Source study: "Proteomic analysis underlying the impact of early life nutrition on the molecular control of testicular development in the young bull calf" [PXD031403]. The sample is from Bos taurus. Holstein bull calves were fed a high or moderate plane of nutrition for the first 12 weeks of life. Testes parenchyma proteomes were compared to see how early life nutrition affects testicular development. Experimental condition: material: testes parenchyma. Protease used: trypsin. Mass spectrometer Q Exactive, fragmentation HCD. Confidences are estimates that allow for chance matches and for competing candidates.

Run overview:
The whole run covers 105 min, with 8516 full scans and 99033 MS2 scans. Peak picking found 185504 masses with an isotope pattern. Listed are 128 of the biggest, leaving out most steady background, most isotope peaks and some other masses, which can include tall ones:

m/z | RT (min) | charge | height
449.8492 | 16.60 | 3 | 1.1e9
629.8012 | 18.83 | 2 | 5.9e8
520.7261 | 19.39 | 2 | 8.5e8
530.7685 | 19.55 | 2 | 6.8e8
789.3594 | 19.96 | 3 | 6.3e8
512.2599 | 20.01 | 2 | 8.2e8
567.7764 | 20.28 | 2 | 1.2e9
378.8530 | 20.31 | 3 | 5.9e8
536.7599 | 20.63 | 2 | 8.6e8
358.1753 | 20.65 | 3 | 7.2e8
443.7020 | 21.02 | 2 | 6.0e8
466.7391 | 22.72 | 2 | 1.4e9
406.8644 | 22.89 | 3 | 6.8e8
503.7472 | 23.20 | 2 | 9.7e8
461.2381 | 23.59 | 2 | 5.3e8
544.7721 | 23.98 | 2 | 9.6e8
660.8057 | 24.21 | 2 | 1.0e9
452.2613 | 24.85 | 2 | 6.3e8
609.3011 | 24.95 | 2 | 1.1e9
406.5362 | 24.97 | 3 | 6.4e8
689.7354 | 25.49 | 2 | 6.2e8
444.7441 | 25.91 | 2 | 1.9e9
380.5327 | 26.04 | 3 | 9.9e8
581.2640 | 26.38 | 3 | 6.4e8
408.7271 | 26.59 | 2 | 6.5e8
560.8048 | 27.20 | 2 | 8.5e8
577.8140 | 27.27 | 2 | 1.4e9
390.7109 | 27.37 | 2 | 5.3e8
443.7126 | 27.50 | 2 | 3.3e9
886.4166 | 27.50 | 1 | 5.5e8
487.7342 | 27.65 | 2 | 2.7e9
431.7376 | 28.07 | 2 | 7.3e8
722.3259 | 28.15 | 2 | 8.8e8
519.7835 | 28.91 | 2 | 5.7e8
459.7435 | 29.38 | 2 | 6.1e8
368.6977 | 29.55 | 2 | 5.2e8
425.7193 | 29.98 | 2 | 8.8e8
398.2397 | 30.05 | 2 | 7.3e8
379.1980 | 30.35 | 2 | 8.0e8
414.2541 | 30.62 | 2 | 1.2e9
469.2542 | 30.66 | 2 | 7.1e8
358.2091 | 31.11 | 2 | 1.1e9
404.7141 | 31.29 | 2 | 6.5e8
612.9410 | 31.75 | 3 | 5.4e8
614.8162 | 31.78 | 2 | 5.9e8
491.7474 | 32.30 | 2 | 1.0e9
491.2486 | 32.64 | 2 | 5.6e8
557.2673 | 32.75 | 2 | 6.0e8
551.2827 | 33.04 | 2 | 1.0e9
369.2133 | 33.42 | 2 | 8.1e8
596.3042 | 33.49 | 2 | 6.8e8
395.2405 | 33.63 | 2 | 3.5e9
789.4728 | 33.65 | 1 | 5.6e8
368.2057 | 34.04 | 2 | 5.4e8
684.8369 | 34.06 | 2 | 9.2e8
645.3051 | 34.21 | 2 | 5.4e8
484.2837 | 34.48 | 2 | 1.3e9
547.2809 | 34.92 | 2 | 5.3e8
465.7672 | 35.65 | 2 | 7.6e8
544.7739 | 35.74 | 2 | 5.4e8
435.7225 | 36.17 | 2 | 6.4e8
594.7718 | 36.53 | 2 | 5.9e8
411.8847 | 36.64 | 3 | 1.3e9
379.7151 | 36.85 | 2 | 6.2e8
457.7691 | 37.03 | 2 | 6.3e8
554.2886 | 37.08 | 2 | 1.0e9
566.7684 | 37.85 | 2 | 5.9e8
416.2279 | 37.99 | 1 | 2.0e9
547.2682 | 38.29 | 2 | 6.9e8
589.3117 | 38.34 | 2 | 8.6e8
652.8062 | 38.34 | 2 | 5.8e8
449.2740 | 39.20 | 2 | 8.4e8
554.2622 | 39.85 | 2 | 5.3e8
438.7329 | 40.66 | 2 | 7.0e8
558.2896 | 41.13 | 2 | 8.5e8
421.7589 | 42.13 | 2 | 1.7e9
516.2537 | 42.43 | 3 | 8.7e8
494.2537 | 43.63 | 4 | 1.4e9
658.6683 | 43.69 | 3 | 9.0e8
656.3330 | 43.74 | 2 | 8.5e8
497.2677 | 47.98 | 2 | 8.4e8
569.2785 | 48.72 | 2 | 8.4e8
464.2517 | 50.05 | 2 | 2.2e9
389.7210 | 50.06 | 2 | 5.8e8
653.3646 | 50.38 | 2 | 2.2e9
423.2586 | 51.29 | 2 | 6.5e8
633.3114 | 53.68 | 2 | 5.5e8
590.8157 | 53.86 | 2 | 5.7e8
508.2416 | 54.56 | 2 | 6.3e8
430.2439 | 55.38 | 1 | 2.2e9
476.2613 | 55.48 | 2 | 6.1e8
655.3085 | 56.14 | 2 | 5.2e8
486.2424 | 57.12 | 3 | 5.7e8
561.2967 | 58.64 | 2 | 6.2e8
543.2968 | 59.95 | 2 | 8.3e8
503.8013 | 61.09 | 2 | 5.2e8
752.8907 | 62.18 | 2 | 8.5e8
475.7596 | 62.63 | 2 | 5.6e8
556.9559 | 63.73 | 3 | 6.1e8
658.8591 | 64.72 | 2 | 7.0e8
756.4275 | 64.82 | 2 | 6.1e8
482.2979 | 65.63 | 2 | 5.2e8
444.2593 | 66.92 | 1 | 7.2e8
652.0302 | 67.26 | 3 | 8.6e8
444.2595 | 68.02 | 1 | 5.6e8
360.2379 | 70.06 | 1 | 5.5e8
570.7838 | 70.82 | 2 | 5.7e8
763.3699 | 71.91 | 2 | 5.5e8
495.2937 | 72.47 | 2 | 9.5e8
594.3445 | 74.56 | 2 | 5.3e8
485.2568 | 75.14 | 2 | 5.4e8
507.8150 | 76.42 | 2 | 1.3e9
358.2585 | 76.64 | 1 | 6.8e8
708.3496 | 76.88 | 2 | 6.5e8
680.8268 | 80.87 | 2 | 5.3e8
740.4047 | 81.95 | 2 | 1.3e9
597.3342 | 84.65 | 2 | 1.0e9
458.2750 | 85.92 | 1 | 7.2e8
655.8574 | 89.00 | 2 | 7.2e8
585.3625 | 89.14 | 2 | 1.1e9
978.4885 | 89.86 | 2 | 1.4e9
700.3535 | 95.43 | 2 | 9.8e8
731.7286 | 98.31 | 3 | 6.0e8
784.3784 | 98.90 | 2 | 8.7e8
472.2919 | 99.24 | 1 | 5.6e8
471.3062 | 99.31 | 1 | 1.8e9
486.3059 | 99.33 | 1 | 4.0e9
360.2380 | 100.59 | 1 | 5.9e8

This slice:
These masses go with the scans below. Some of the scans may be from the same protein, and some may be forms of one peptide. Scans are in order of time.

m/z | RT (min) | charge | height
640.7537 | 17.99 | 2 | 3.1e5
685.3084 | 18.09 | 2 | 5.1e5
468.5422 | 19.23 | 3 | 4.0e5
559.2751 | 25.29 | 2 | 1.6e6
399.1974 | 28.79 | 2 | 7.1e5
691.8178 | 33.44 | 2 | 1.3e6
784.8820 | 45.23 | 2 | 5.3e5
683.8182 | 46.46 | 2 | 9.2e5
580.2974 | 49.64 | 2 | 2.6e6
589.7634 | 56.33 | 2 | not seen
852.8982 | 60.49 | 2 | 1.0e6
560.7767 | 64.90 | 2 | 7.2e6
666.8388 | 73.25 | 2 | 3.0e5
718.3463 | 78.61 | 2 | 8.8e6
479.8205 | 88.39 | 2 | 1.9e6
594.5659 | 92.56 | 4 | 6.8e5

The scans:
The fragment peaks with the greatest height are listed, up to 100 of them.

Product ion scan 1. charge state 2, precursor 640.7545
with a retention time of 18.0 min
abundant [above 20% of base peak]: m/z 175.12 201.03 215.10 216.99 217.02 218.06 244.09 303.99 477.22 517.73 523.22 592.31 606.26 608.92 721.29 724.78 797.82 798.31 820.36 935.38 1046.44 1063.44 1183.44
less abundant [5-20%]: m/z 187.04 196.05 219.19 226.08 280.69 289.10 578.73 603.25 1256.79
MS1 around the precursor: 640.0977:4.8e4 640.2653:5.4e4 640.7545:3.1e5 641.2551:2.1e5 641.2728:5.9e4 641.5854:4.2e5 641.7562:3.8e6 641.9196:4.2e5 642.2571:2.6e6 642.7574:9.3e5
Assignment: GC[+57.0215]QDVDEC[+57.0215]AAR
Match probability: 99%
From: Fibrillin 3 (FBN3, F1MZD0)
Peak assignments: {"175.12": "y1", "215.10": "internal DV", "218.06": "b2", "244.09": "internal QD", "289.10": "internal C[+57.0215]Q", "477.22": "y4", "523.22": "y9-18(2+)", "606.26": "y5", "721.29": "y6", "820.36": "y7", "935.38": "y8", "1063.44": "y9"}

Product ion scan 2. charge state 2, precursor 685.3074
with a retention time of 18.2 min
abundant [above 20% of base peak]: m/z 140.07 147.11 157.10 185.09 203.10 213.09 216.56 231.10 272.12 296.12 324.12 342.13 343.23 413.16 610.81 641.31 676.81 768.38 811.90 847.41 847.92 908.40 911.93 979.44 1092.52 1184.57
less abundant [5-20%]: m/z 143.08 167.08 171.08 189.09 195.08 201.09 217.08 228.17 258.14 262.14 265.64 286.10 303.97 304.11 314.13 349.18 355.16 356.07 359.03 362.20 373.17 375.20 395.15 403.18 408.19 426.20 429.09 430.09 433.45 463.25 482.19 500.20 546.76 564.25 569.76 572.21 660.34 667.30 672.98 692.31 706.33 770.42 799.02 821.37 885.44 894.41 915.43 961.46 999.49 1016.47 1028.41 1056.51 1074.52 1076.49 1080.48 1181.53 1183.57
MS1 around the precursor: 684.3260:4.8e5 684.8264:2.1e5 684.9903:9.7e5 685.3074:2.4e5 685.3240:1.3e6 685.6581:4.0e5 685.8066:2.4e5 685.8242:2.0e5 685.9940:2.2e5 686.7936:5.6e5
Assignment: STTTASEEDVSSR
Match probability: 99%
From: Pro-apoptotic WT1 regulator (PAWR, A0AAA9SBK0)
Peak assignments: {"171.08": "b2-18", "189.09": "b2", "262.14": "a3", "272.12": "b3-18", "349.18": "y3", "373.17": "b4-18", "676.81": "precursor-17(2+)", "692.31": "y6", "821.37": "y7", "908.40": "y8", "979.44": "y9", "1080.48": "y10", "1181.53": "y11"}

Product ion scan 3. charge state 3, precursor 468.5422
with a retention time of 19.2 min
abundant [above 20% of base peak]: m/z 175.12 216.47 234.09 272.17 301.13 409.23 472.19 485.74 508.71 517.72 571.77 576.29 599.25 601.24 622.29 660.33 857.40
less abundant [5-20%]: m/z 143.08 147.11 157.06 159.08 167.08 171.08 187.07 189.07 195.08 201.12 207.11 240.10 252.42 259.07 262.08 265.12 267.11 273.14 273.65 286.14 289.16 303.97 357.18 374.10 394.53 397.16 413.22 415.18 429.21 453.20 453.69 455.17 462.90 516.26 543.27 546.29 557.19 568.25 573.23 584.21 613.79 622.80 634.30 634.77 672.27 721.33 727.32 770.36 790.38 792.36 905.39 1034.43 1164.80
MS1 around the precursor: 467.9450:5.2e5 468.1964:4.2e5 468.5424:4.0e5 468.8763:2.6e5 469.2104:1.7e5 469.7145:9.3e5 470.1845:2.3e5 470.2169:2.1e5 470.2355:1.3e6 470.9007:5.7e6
Assignment: C[+57.0215]TGDLSGHYTHR
Match probability: 99%
From: Fibrillin 3 (FBN3, F1MZD0)
Peak assignments: {"175.12": "y1", "234.09": "a2", "262.08": "b2", "357.18": "y5(2+)", "413.22": "y3", "429.21": "y7(2+)", "485.74": "y8(2+)", "543.27": "y9(2+)", "571.77": "y10(2+)", "576.29": "y4", "622.29": "y11(2+)", "770.36": "y6", "857.40": "y7"}
Looks chimeric with: HYNGEAYEDDEHHPR (4+, m/z 467.94): y2 272.17, b2 301.13, y3 409.23, b4 472.19, y4 546.29, b5 601.24, b6 672.27, y8 1034.43

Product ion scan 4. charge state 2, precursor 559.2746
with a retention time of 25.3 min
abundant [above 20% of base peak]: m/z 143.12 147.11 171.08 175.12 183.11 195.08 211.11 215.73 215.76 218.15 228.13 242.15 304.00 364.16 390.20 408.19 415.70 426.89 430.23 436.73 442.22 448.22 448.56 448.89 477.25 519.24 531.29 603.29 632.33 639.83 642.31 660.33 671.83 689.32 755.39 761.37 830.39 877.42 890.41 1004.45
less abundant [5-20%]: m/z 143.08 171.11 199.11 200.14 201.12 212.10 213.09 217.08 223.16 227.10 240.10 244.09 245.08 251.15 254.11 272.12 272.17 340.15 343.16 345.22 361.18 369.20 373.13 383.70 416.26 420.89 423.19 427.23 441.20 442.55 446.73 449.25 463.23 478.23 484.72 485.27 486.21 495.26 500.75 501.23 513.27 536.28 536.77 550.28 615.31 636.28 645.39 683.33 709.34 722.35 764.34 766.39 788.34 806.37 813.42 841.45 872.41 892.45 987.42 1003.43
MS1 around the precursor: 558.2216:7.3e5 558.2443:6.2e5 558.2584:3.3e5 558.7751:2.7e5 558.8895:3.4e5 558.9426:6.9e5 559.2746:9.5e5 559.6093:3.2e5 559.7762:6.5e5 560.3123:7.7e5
Assignment: LNEELENEK
Match probability: 99%
From: Rho GTPase activating protein 25 (ARHGAP25, F6R1C7)
Peak assignments: {"147.11": "y1", "200.14": "a2", "211.11": "b2-17", "228.13": "b2", "340.15": "b3-17", "390.20": "y3", "486.21": "b4", "501.23": "y4-18", "519.24": "y4", "632.33": "y5", "761.37": "y6", "890.41": "y7", "987.42": "y8-17", "1004.45": "y8"}

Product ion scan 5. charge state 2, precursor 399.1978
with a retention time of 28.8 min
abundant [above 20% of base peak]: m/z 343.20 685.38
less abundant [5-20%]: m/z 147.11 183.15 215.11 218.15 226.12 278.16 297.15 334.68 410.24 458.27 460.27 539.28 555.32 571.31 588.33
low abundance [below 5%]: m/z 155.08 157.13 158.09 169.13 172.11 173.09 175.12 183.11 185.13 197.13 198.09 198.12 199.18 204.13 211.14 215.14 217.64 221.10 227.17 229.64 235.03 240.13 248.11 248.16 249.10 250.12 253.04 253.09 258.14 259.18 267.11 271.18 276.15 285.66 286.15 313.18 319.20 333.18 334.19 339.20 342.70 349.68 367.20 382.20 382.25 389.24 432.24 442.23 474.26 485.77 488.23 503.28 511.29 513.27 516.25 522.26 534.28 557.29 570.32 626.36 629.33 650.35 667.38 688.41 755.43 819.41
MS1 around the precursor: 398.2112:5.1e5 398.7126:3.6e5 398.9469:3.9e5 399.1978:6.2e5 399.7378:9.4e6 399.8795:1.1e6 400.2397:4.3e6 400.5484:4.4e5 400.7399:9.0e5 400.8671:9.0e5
Assignment: M[+15.9949]FAVDAK
Match probability: 90%
From: Elongation factor-like GTPase 1 (EFL1, A0AAA9TE99)
Peak assignments: {"147.11": "y1", "218.15": "y2", "267.11": "a2", "333.18": "y3", "367.20": "precursor-64(2+)", "432.24": "y4", "503.28": "y5", "650.35": "y6"}
Looks chimeric with: IPQALEK (2+, m/z 399.74): b2 211.14, y2 276.15, b3 339.20, y3 389.24, b4 410.24, y4 460.27, y5 588.33, y6 685.38

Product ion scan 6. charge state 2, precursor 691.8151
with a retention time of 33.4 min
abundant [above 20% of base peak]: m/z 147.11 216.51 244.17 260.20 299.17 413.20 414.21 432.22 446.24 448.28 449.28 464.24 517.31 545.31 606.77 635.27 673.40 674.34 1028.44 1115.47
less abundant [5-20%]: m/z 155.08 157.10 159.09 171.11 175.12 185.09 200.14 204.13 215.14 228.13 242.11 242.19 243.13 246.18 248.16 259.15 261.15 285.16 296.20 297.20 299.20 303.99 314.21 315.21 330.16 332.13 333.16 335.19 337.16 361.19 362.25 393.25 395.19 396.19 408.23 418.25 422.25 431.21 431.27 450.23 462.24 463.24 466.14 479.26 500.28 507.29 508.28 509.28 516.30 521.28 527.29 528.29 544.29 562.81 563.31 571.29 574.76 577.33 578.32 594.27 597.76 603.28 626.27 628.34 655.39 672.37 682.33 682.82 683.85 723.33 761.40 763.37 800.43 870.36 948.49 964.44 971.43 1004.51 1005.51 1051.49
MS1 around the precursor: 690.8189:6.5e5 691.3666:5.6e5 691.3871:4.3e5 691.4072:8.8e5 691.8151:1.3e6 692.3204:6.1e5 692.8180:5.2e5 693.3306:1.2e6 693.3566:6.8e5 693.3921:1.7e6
Assignment: LGPSGTM[+15.9949]C[+57.0215]LDSTK
Match probability: 99%
From: Fibrillin 3 (FBN3, F1MZD0)
Peak assignments: {"147.11": "y1", "171.11": "b2", "242.11": "internal GPS", "248.16": "y2", "335.19": "y3", "450.23": "y4", "466.14": "internal GTM[+15.9949]C[+57.0215]", "563.31": "y5", "574.76": "y11-64(2+)", "597.76": "y11-18(2+)", "606.77": "y11(2+)", "626.27": "y12-18(2+)", "635.27": "y12(2+)", "682.82": "precursor-18(2+)", "723.33": "y6", "870.36": "y7", "964.44": "y9-64", "971.43": "y8", "1028.44": "y9", "1115.47": "y10"}

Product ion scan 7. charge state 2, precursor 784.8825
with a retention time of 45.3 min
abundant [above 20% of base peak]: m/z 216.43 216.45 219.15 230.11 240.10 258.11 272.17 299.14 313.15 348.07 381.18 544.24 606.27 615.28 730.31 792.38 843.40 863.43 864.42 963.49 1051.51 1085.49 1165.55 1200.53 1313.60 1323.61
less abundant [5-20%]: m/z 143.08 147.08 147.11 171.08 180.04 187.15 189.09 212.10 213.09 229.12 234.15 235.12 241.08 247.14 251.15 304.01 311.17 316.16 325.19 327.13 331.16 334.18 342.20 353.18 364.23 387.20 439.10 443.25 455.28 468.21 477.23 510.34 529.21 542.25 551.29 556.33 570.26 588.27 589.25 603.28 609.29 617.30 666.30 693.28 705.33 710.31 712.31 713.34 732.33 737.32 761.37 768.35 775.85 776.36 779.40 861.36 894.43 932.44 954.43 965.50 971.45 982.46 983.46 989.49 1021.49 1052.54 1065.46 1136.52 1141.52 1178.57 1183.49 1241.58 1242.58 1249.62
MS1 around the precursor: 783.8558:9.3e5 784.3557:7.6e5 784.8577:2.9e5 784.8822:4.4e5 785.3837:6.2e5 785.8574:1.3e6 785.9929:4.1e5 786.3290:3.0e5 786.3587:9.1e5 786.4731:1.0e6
Assignment: LHLADAQDVPNTSTS
Match probability: 65%
From: Coiled-coil domain containing 28A (CCDC28A, F1MJ64), if the peptide is right
Peak assignments: {"189.09": "y2-18", "251.15": "b2", "364.23": "b3", "588.27": "y6-18", "589.25": "y6-17", "606.27": "y6", "776.36": "precursor-17(2+)", "864.42": "b8", "963.49": "b9"}
Looks chimeric with: EQLDNQLDAYM[+15.9949]SK (2+, m/z 785.86): y1 147.11, y2 234.15, b2 258.11, y3 381.18, y4 544.24, y5 615.28, y6 730.31, y7 843.40, y8 971.45, y9 1085.49, y11 1313.60

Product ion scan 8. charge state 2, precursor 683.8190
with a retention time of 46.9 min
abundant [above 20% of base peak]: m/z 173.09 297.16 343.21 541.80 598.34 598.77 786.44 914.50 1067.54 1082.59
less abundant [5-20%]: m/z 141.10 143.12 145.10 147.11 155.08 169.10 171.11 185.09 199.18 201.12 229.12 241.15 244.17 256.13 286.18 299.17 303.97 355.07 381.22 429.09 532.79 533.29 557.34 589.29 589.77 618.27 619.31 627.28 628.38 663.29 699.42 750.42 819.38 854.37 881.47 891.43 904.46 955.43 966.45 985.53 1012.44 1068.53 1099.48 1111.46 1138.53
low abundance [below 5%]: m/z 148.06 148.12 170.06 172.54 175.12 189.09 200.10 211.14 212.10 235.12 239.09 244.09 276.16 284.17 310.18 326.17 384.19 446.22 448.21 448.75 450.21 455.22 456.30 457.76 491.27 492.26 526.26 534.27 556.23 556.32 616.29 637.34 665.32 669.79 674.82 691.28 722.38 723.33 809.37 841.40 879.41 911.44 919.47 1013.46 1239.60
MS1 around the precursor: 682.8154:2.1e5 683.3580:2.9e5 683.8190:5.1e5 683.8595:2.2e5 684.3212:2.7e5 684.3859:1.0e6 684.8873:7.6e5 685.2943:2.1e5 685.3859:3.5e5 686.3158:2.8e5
Relative to scan 6, the neutral mass is about 15.99 Da lighter. Recurring here: that scan's b2, y1 and y6. Shifted by that mass, divided by the ion's charge: scan 6's y7 to 854.37, y8 to 955.43, y9 to 1012.44, y10 to 1099.48, y11(2+) to 598.77.
Assignment: LGPSGTMC[+57.0215]LDSTK
Match probability: 90%
From: Fibrillin 3 (FBN3, F1MZD0)
Peak assignments: {"143.12": "a2", "147.11": "y1", "148.12": "y1 M+1", "171.11": "b2", "450.21": "y4", "589.77": "y11-18(2+)", "598.77": "y11(2+)", "618.27": "y12-18(2+)", "627.28": "y12(2+)", "674.82": "precursor-18(2+)", "723.33": "y6", "854.37": "y7", "955.43": "y8", "1012.44": "y9", "1099.48": "y10"}

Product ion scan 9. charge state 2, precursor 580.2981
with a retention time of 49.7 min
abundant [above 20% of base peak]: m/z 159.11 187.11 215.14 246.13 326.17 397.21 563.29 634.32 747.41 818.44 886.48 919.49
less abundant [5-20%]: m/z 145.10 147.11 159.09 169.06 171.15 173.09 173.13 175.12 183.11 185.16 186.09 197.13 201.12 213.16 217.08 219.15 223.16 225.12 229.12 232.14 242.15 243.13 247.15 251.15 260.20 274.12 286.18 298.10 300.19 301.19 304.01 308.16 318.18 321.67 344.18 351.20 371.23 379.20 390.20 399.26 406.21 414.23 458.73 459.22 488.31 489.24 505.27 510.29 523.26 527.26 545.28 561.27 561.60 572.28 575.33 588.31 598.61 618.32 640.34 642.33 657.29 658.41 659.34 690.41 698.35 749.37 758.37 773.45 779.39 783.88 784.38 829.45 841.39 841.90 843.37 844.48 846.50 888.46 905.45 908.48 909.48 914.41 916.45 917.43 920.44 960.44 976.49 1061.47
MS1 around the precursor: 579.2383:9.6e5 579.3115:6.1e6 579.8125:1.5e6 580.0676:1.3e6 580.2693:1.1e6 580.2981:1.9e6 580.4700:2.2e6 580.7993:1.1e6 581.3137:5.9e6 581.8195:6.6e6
Assignment: C[+57.0215]LGGLAVAADGR
Match probability: 90%
From: Fibrillin 3 (FBN3, F1MZD0)
Peak assignments: {"175.12": "y1", "232.14": "y2", "246.13": "a2", "274.12": "b2", "489.24": "y5", "572.28": "b6", "588.31": "y6", "642.33": "y7-17", "659.34": "y7", "829.45": "y9", "886.48": "y10"}

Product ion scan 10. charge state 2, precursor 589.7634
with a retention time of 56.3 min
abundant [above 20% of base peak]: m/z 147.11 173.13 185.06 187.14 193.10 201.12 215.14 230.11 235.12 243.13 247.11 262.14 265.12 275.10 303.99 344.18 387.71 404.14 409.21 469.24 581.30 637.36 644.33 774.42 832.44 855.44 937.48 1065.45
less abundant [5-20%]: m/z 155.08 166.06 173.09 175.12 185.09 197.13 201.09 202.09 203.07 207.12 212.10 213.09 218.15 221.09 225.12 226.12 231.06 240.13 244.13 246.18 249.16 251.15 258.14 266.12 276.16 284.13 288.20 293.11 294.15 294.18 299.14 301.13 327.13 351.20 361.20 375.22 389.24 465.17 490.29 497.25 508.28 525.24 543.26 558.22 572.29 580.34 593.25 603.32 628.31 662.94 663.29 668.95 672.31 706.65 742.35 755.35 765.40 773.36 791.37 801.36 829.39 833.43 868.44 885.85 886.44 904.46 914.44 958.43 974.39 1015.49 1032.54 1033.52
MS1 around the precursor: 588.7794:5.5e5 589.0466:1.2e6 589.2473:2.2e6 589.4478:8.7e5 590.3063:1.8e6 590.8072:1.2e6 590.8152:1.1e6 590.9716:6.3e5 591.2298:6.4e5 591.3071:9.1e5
Assignment: GYESGFMLM[+15.9949]K
Match probability: 80%
Next best: GYESGFM[+15.9949]LMK (confidence 5%)
From: Fibrillin 3 (FBN3, F1MZD0)
Peak assignments for the leading candidate: {"147.11": "y1", "193.10": "a2", "221.09": "b2", "294.15": "y2", "742.35": "y6", "765.40": "y7-64", "829.39": "y7", "958.43": "y8"}

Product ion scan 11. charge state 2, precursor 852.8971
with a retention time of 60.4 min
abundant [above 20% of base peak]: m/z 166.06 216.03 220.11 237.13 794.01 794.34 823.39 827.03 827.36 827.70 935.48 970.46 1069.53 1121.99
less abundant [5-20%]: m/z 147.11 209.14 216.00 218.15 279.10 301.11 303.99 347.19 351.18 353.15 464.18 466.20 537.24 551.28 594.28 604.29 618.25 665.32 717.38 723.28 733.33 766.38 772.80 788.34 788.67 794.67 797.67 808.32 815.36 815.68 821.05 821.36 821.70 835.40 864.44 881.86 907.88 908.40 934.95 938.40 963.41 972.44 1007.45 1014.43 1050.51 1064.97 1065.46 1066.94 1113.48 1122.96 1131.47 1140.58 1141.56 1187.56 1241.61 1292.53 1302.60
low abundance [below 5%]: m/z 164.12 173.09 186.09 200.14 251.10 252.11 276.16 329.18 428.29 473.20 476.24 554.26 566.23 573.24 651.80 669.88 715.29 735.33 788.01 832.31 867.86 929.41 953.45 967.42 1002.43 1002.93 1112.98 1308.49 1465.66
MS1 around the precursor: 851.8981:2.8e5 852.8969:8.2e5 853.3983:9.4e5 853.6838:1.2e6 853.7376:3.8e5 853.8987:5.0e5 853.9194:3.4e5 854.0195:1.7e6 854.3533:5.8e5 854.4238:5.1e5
Assignment: YDGQTAVFGTNFQEK
Match probability: 99%
From: Ubiquitin like modifier activating enzyme 7 (UBA7, F6Q4D3)
Peak assignments: {"147.11": "y1", "251.10": "a2", "276.16": "y2", "279.10": "b2", "464.18": "b4", "551.28": "y4", "618.25": "b6-18", "665.32": "y5", "735.33": "b7", "766.38": "y6", "823.39": "y7", "953.45": "y8-17", "970.46": "y8", "1069.53": "y9", "1140.58": "y10", "1241.61": "y11"}

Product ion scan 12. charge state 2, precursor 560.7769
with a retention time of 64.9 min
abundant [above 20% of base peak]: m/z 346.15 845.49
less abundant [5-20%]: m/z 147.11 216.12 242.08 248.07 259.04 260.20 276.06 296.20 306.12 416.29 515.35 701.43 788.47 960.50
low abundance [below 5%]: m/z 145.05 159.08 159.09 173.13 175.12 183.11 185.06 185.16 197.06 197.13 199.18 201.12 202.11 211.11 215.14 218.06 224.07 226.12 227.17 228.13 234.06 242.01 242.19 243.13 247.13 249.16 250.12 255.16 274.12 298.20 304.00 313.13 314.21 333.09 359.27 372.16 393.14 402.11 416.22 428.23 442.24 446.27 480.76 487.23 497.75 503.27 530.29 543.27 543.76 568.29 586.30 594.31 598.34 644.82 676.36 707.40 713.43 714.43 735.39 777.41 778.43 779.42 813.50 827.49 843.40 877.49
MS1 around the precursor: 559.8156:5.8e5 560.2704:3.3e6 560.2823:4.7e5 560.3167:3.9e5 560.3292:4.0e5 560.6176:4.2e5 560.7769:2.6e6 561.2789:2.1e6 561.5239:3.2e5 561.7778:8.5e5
Assignment: DC[+57.0215]GSWVGVIK
Match probability: 99%
From: NPC intracellular cholesterol transporter 2 (NPC2, P79345)
Peak assignments: {"147.11": "y1", "159.09": "immonium W", "242.19": "y2-18", "248.07": "a2", "260.20": "y2", "276.06": "b2", "333.09": "b3", "359.27": "y3", "402.11": "b4-18", "416.29": "y4", "442.24": "internal WVGV", "503.27": "y9(2+)", "515.35": "y5", "701.43": "y6", "788.47": "y7", "845.49": "y8"}

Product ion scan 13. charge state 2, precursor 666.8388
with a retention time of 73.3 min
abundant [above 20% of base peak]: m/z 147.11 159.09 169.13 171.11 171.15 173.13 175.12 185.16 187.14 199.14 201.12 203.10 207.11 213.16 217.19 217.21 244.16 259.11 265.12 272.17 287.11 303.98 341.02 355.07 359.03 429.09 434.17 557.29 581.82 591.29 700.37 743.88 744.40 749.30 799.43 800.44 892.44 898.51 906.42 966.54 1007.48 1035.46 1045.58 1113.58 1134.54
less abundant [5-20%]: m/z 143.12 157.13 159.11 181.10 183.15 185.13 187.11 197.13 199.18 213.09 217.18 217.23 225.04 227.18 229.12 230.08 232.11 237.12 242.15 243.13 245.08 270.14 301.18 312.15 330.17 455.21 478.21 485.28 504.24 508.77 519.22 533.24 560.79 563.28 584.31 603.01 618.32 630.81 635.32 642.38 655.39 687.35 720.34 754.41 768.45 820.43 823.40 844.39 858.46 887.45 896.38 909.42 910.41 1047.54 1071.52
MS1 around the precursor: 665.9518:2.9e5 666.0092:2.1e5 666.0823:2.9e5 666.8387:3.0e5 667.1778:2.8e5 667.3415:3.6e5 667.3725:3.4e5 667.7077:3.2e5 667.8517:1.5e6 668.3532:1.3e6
Assignment: VVVEWELTDDK
Match probability: 99%
From: NPC intracellular cholesterol transporter 2 (NPC2, P79345)
Peak assignments: {"147.11": "y1", "159.09": "immonium W", "171.15": "a2", "199.14": "b2", "478.21": "y4", "591.29": "y5", "720.34": "y6", "906.42": "y7", "1035.46": "y8", "1071.52": "b9", "1134.54": "y9"}

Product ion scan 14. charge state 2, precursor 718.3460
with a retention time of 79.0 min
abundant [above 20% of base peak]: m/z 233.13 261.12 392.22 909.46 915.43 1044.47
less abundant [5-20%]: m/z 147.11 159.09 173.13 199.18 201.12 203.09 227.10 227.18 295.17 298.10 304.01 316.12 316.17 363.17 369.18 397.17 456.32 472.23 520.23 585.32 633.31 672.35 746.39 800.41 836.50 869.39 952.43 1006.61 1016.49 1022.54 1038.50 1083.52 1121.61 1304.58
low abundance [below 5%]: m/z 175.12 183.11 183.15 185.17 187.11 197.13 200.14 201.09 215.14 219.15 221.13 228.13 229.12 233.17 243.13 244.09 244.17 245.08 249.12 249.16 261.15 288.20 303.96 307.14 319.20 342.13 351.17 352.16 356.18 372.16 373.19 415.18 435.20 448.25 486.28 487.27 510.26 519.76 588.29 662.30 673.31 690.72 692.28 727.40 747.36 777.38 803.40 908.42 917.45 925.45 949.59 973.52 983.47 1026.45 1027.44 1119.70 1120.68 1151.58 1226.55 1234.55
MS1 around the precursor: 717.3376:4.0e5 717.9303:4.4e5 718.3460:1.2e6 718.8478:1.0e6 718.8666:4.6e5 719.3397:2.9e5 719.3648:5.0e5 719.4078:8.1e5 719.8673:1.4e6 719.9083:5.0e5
Assignment: RWELSQDEPYL
Match probability: 99%
From: NADH dehydrogenase [ubiquinone] 1 alpha subcomplex subunit 7 (NDUFA7, Q05752)
Peak assignments: {"159.09": "immonium W", "295.17": "y2", "342.13": "internal DEP", "392.22": "y3", "472.23": "b3", "585.32": "b4", "672.35": "b5", "800.41": "b6", "915.43": "b7", "1016.49": "a8", "1044.47": "b8"}

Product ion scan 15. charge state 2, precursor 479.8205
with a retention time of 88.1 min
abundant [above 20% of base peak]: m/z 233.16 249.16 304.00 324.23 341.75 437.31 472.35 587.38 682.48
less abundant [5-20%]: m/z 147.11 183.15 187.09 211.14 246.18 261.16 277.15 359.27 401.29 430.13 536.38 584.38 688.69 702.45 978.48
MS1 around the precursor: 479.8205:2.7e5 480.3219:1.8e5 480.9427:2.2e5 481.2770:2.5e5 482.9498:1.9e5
Assignment: LYPILLVK
Match probability: 99%
From: Large ribosomal subunit protein mL55 (MRPL55, P0C2B8)
Peak assignments: {"147.11": "y1", "183.15": "internal PI-28", "211.14": "internal PI", "246.18": "y2", "249.16": "a2", "277.15": "b2", "324.23": "internal PIL", "341.75": "y6(2+)", "359.27": "y3", "437.31": "internal PILL", "472.35": "y4", "536.38": "internal PILLV", "682.48": "y6"}

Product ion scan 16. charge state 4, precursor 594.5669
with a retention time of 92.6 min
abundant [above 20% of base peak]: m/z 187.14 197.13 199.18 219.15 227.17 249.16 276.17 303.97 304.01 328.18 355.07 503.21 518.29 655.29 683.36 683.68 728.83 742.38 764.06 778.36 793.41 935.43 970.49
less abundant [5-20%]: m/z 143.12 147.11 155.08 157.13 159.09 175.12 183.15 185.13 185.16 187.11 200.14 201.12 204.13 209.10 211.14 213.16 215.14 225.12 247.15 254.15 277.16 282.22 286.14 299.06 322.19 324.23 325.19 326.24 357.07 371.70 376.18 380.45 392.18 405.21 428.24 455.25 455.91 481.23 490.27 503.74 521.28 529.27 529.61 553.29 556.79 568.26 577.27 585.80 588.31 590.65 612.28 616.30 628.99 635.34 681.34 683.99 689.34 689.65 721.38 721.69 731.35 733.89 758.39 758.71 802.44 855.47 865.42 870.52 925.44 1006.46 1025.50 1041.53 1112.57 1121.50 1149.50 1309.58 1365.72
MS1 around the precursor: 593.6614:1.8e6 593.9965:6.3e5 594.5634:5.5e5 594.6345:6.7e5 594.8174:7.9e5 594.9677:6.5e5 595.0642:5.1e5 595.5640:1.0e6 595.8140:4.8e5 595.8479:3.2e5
Assignment: unknown

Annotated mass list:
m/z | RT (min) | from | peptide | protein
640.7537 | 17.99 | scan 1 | GC[+57.0215]QDVDEC[+57.0215]AAR | FBN3
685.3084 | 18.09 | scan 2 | STTTASEEDVSSR | PAWR
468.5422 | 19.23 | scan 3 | C[+57.0215]TGDLSGHYTHR | FBN3
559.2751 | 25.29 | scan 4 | LNEELENEK | ARHGAP25
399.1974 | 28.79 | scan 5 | M[+15.9949]FAVDAK | EFL1
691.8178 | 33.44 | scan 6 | LGPSGTM[+15.9949]C[+57.0215]LDSTK | FBN3
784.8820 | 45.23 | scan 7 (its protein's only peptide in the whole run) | LHLADAQDVPNTSTS (uncertain) | CCDC28A, if the peptide is right (rests on one peptide)
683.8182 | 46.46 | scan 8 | LGPSGTMC[+57.0215]LDSTK | FBN3
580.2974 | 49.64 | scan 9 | C[+57.0215]LGGLAVAADGR | FBN3
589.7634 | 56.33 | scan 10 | GYESGFMLM[+15.9949]K (site uncertain) | FBN3
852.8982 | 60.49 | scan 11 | YDGQTAVFGTNFQEK | UBA7
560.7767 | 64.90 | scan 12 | DC[+57.0215]GSWVGVIK | NPC2
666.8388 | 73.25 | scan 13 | VVVEWELTDDK | NPC2
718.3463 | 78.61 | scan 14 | RWELSQDEPYL | NDUFA7
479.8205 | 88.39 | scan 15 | LYPILLVK | MRPL55
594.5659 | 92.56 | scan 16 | unknown | -

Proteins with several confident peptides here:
- Scans 1, 3, 6, 8, 9 and 10: 5 peptides of Fibrillin 3 (FBN3, F1MZD0). These scans cover residues 356-367, 651-662, 850-862, 1111-1120 and 2660-2670 of its 2859 residues.
- Scans 12 and 13: 2 peptides of NPC intracellular cholesterol transporter 2 (NPC2, P79345). These scans cover residues 26-35 and 124-134 of its 149 residues.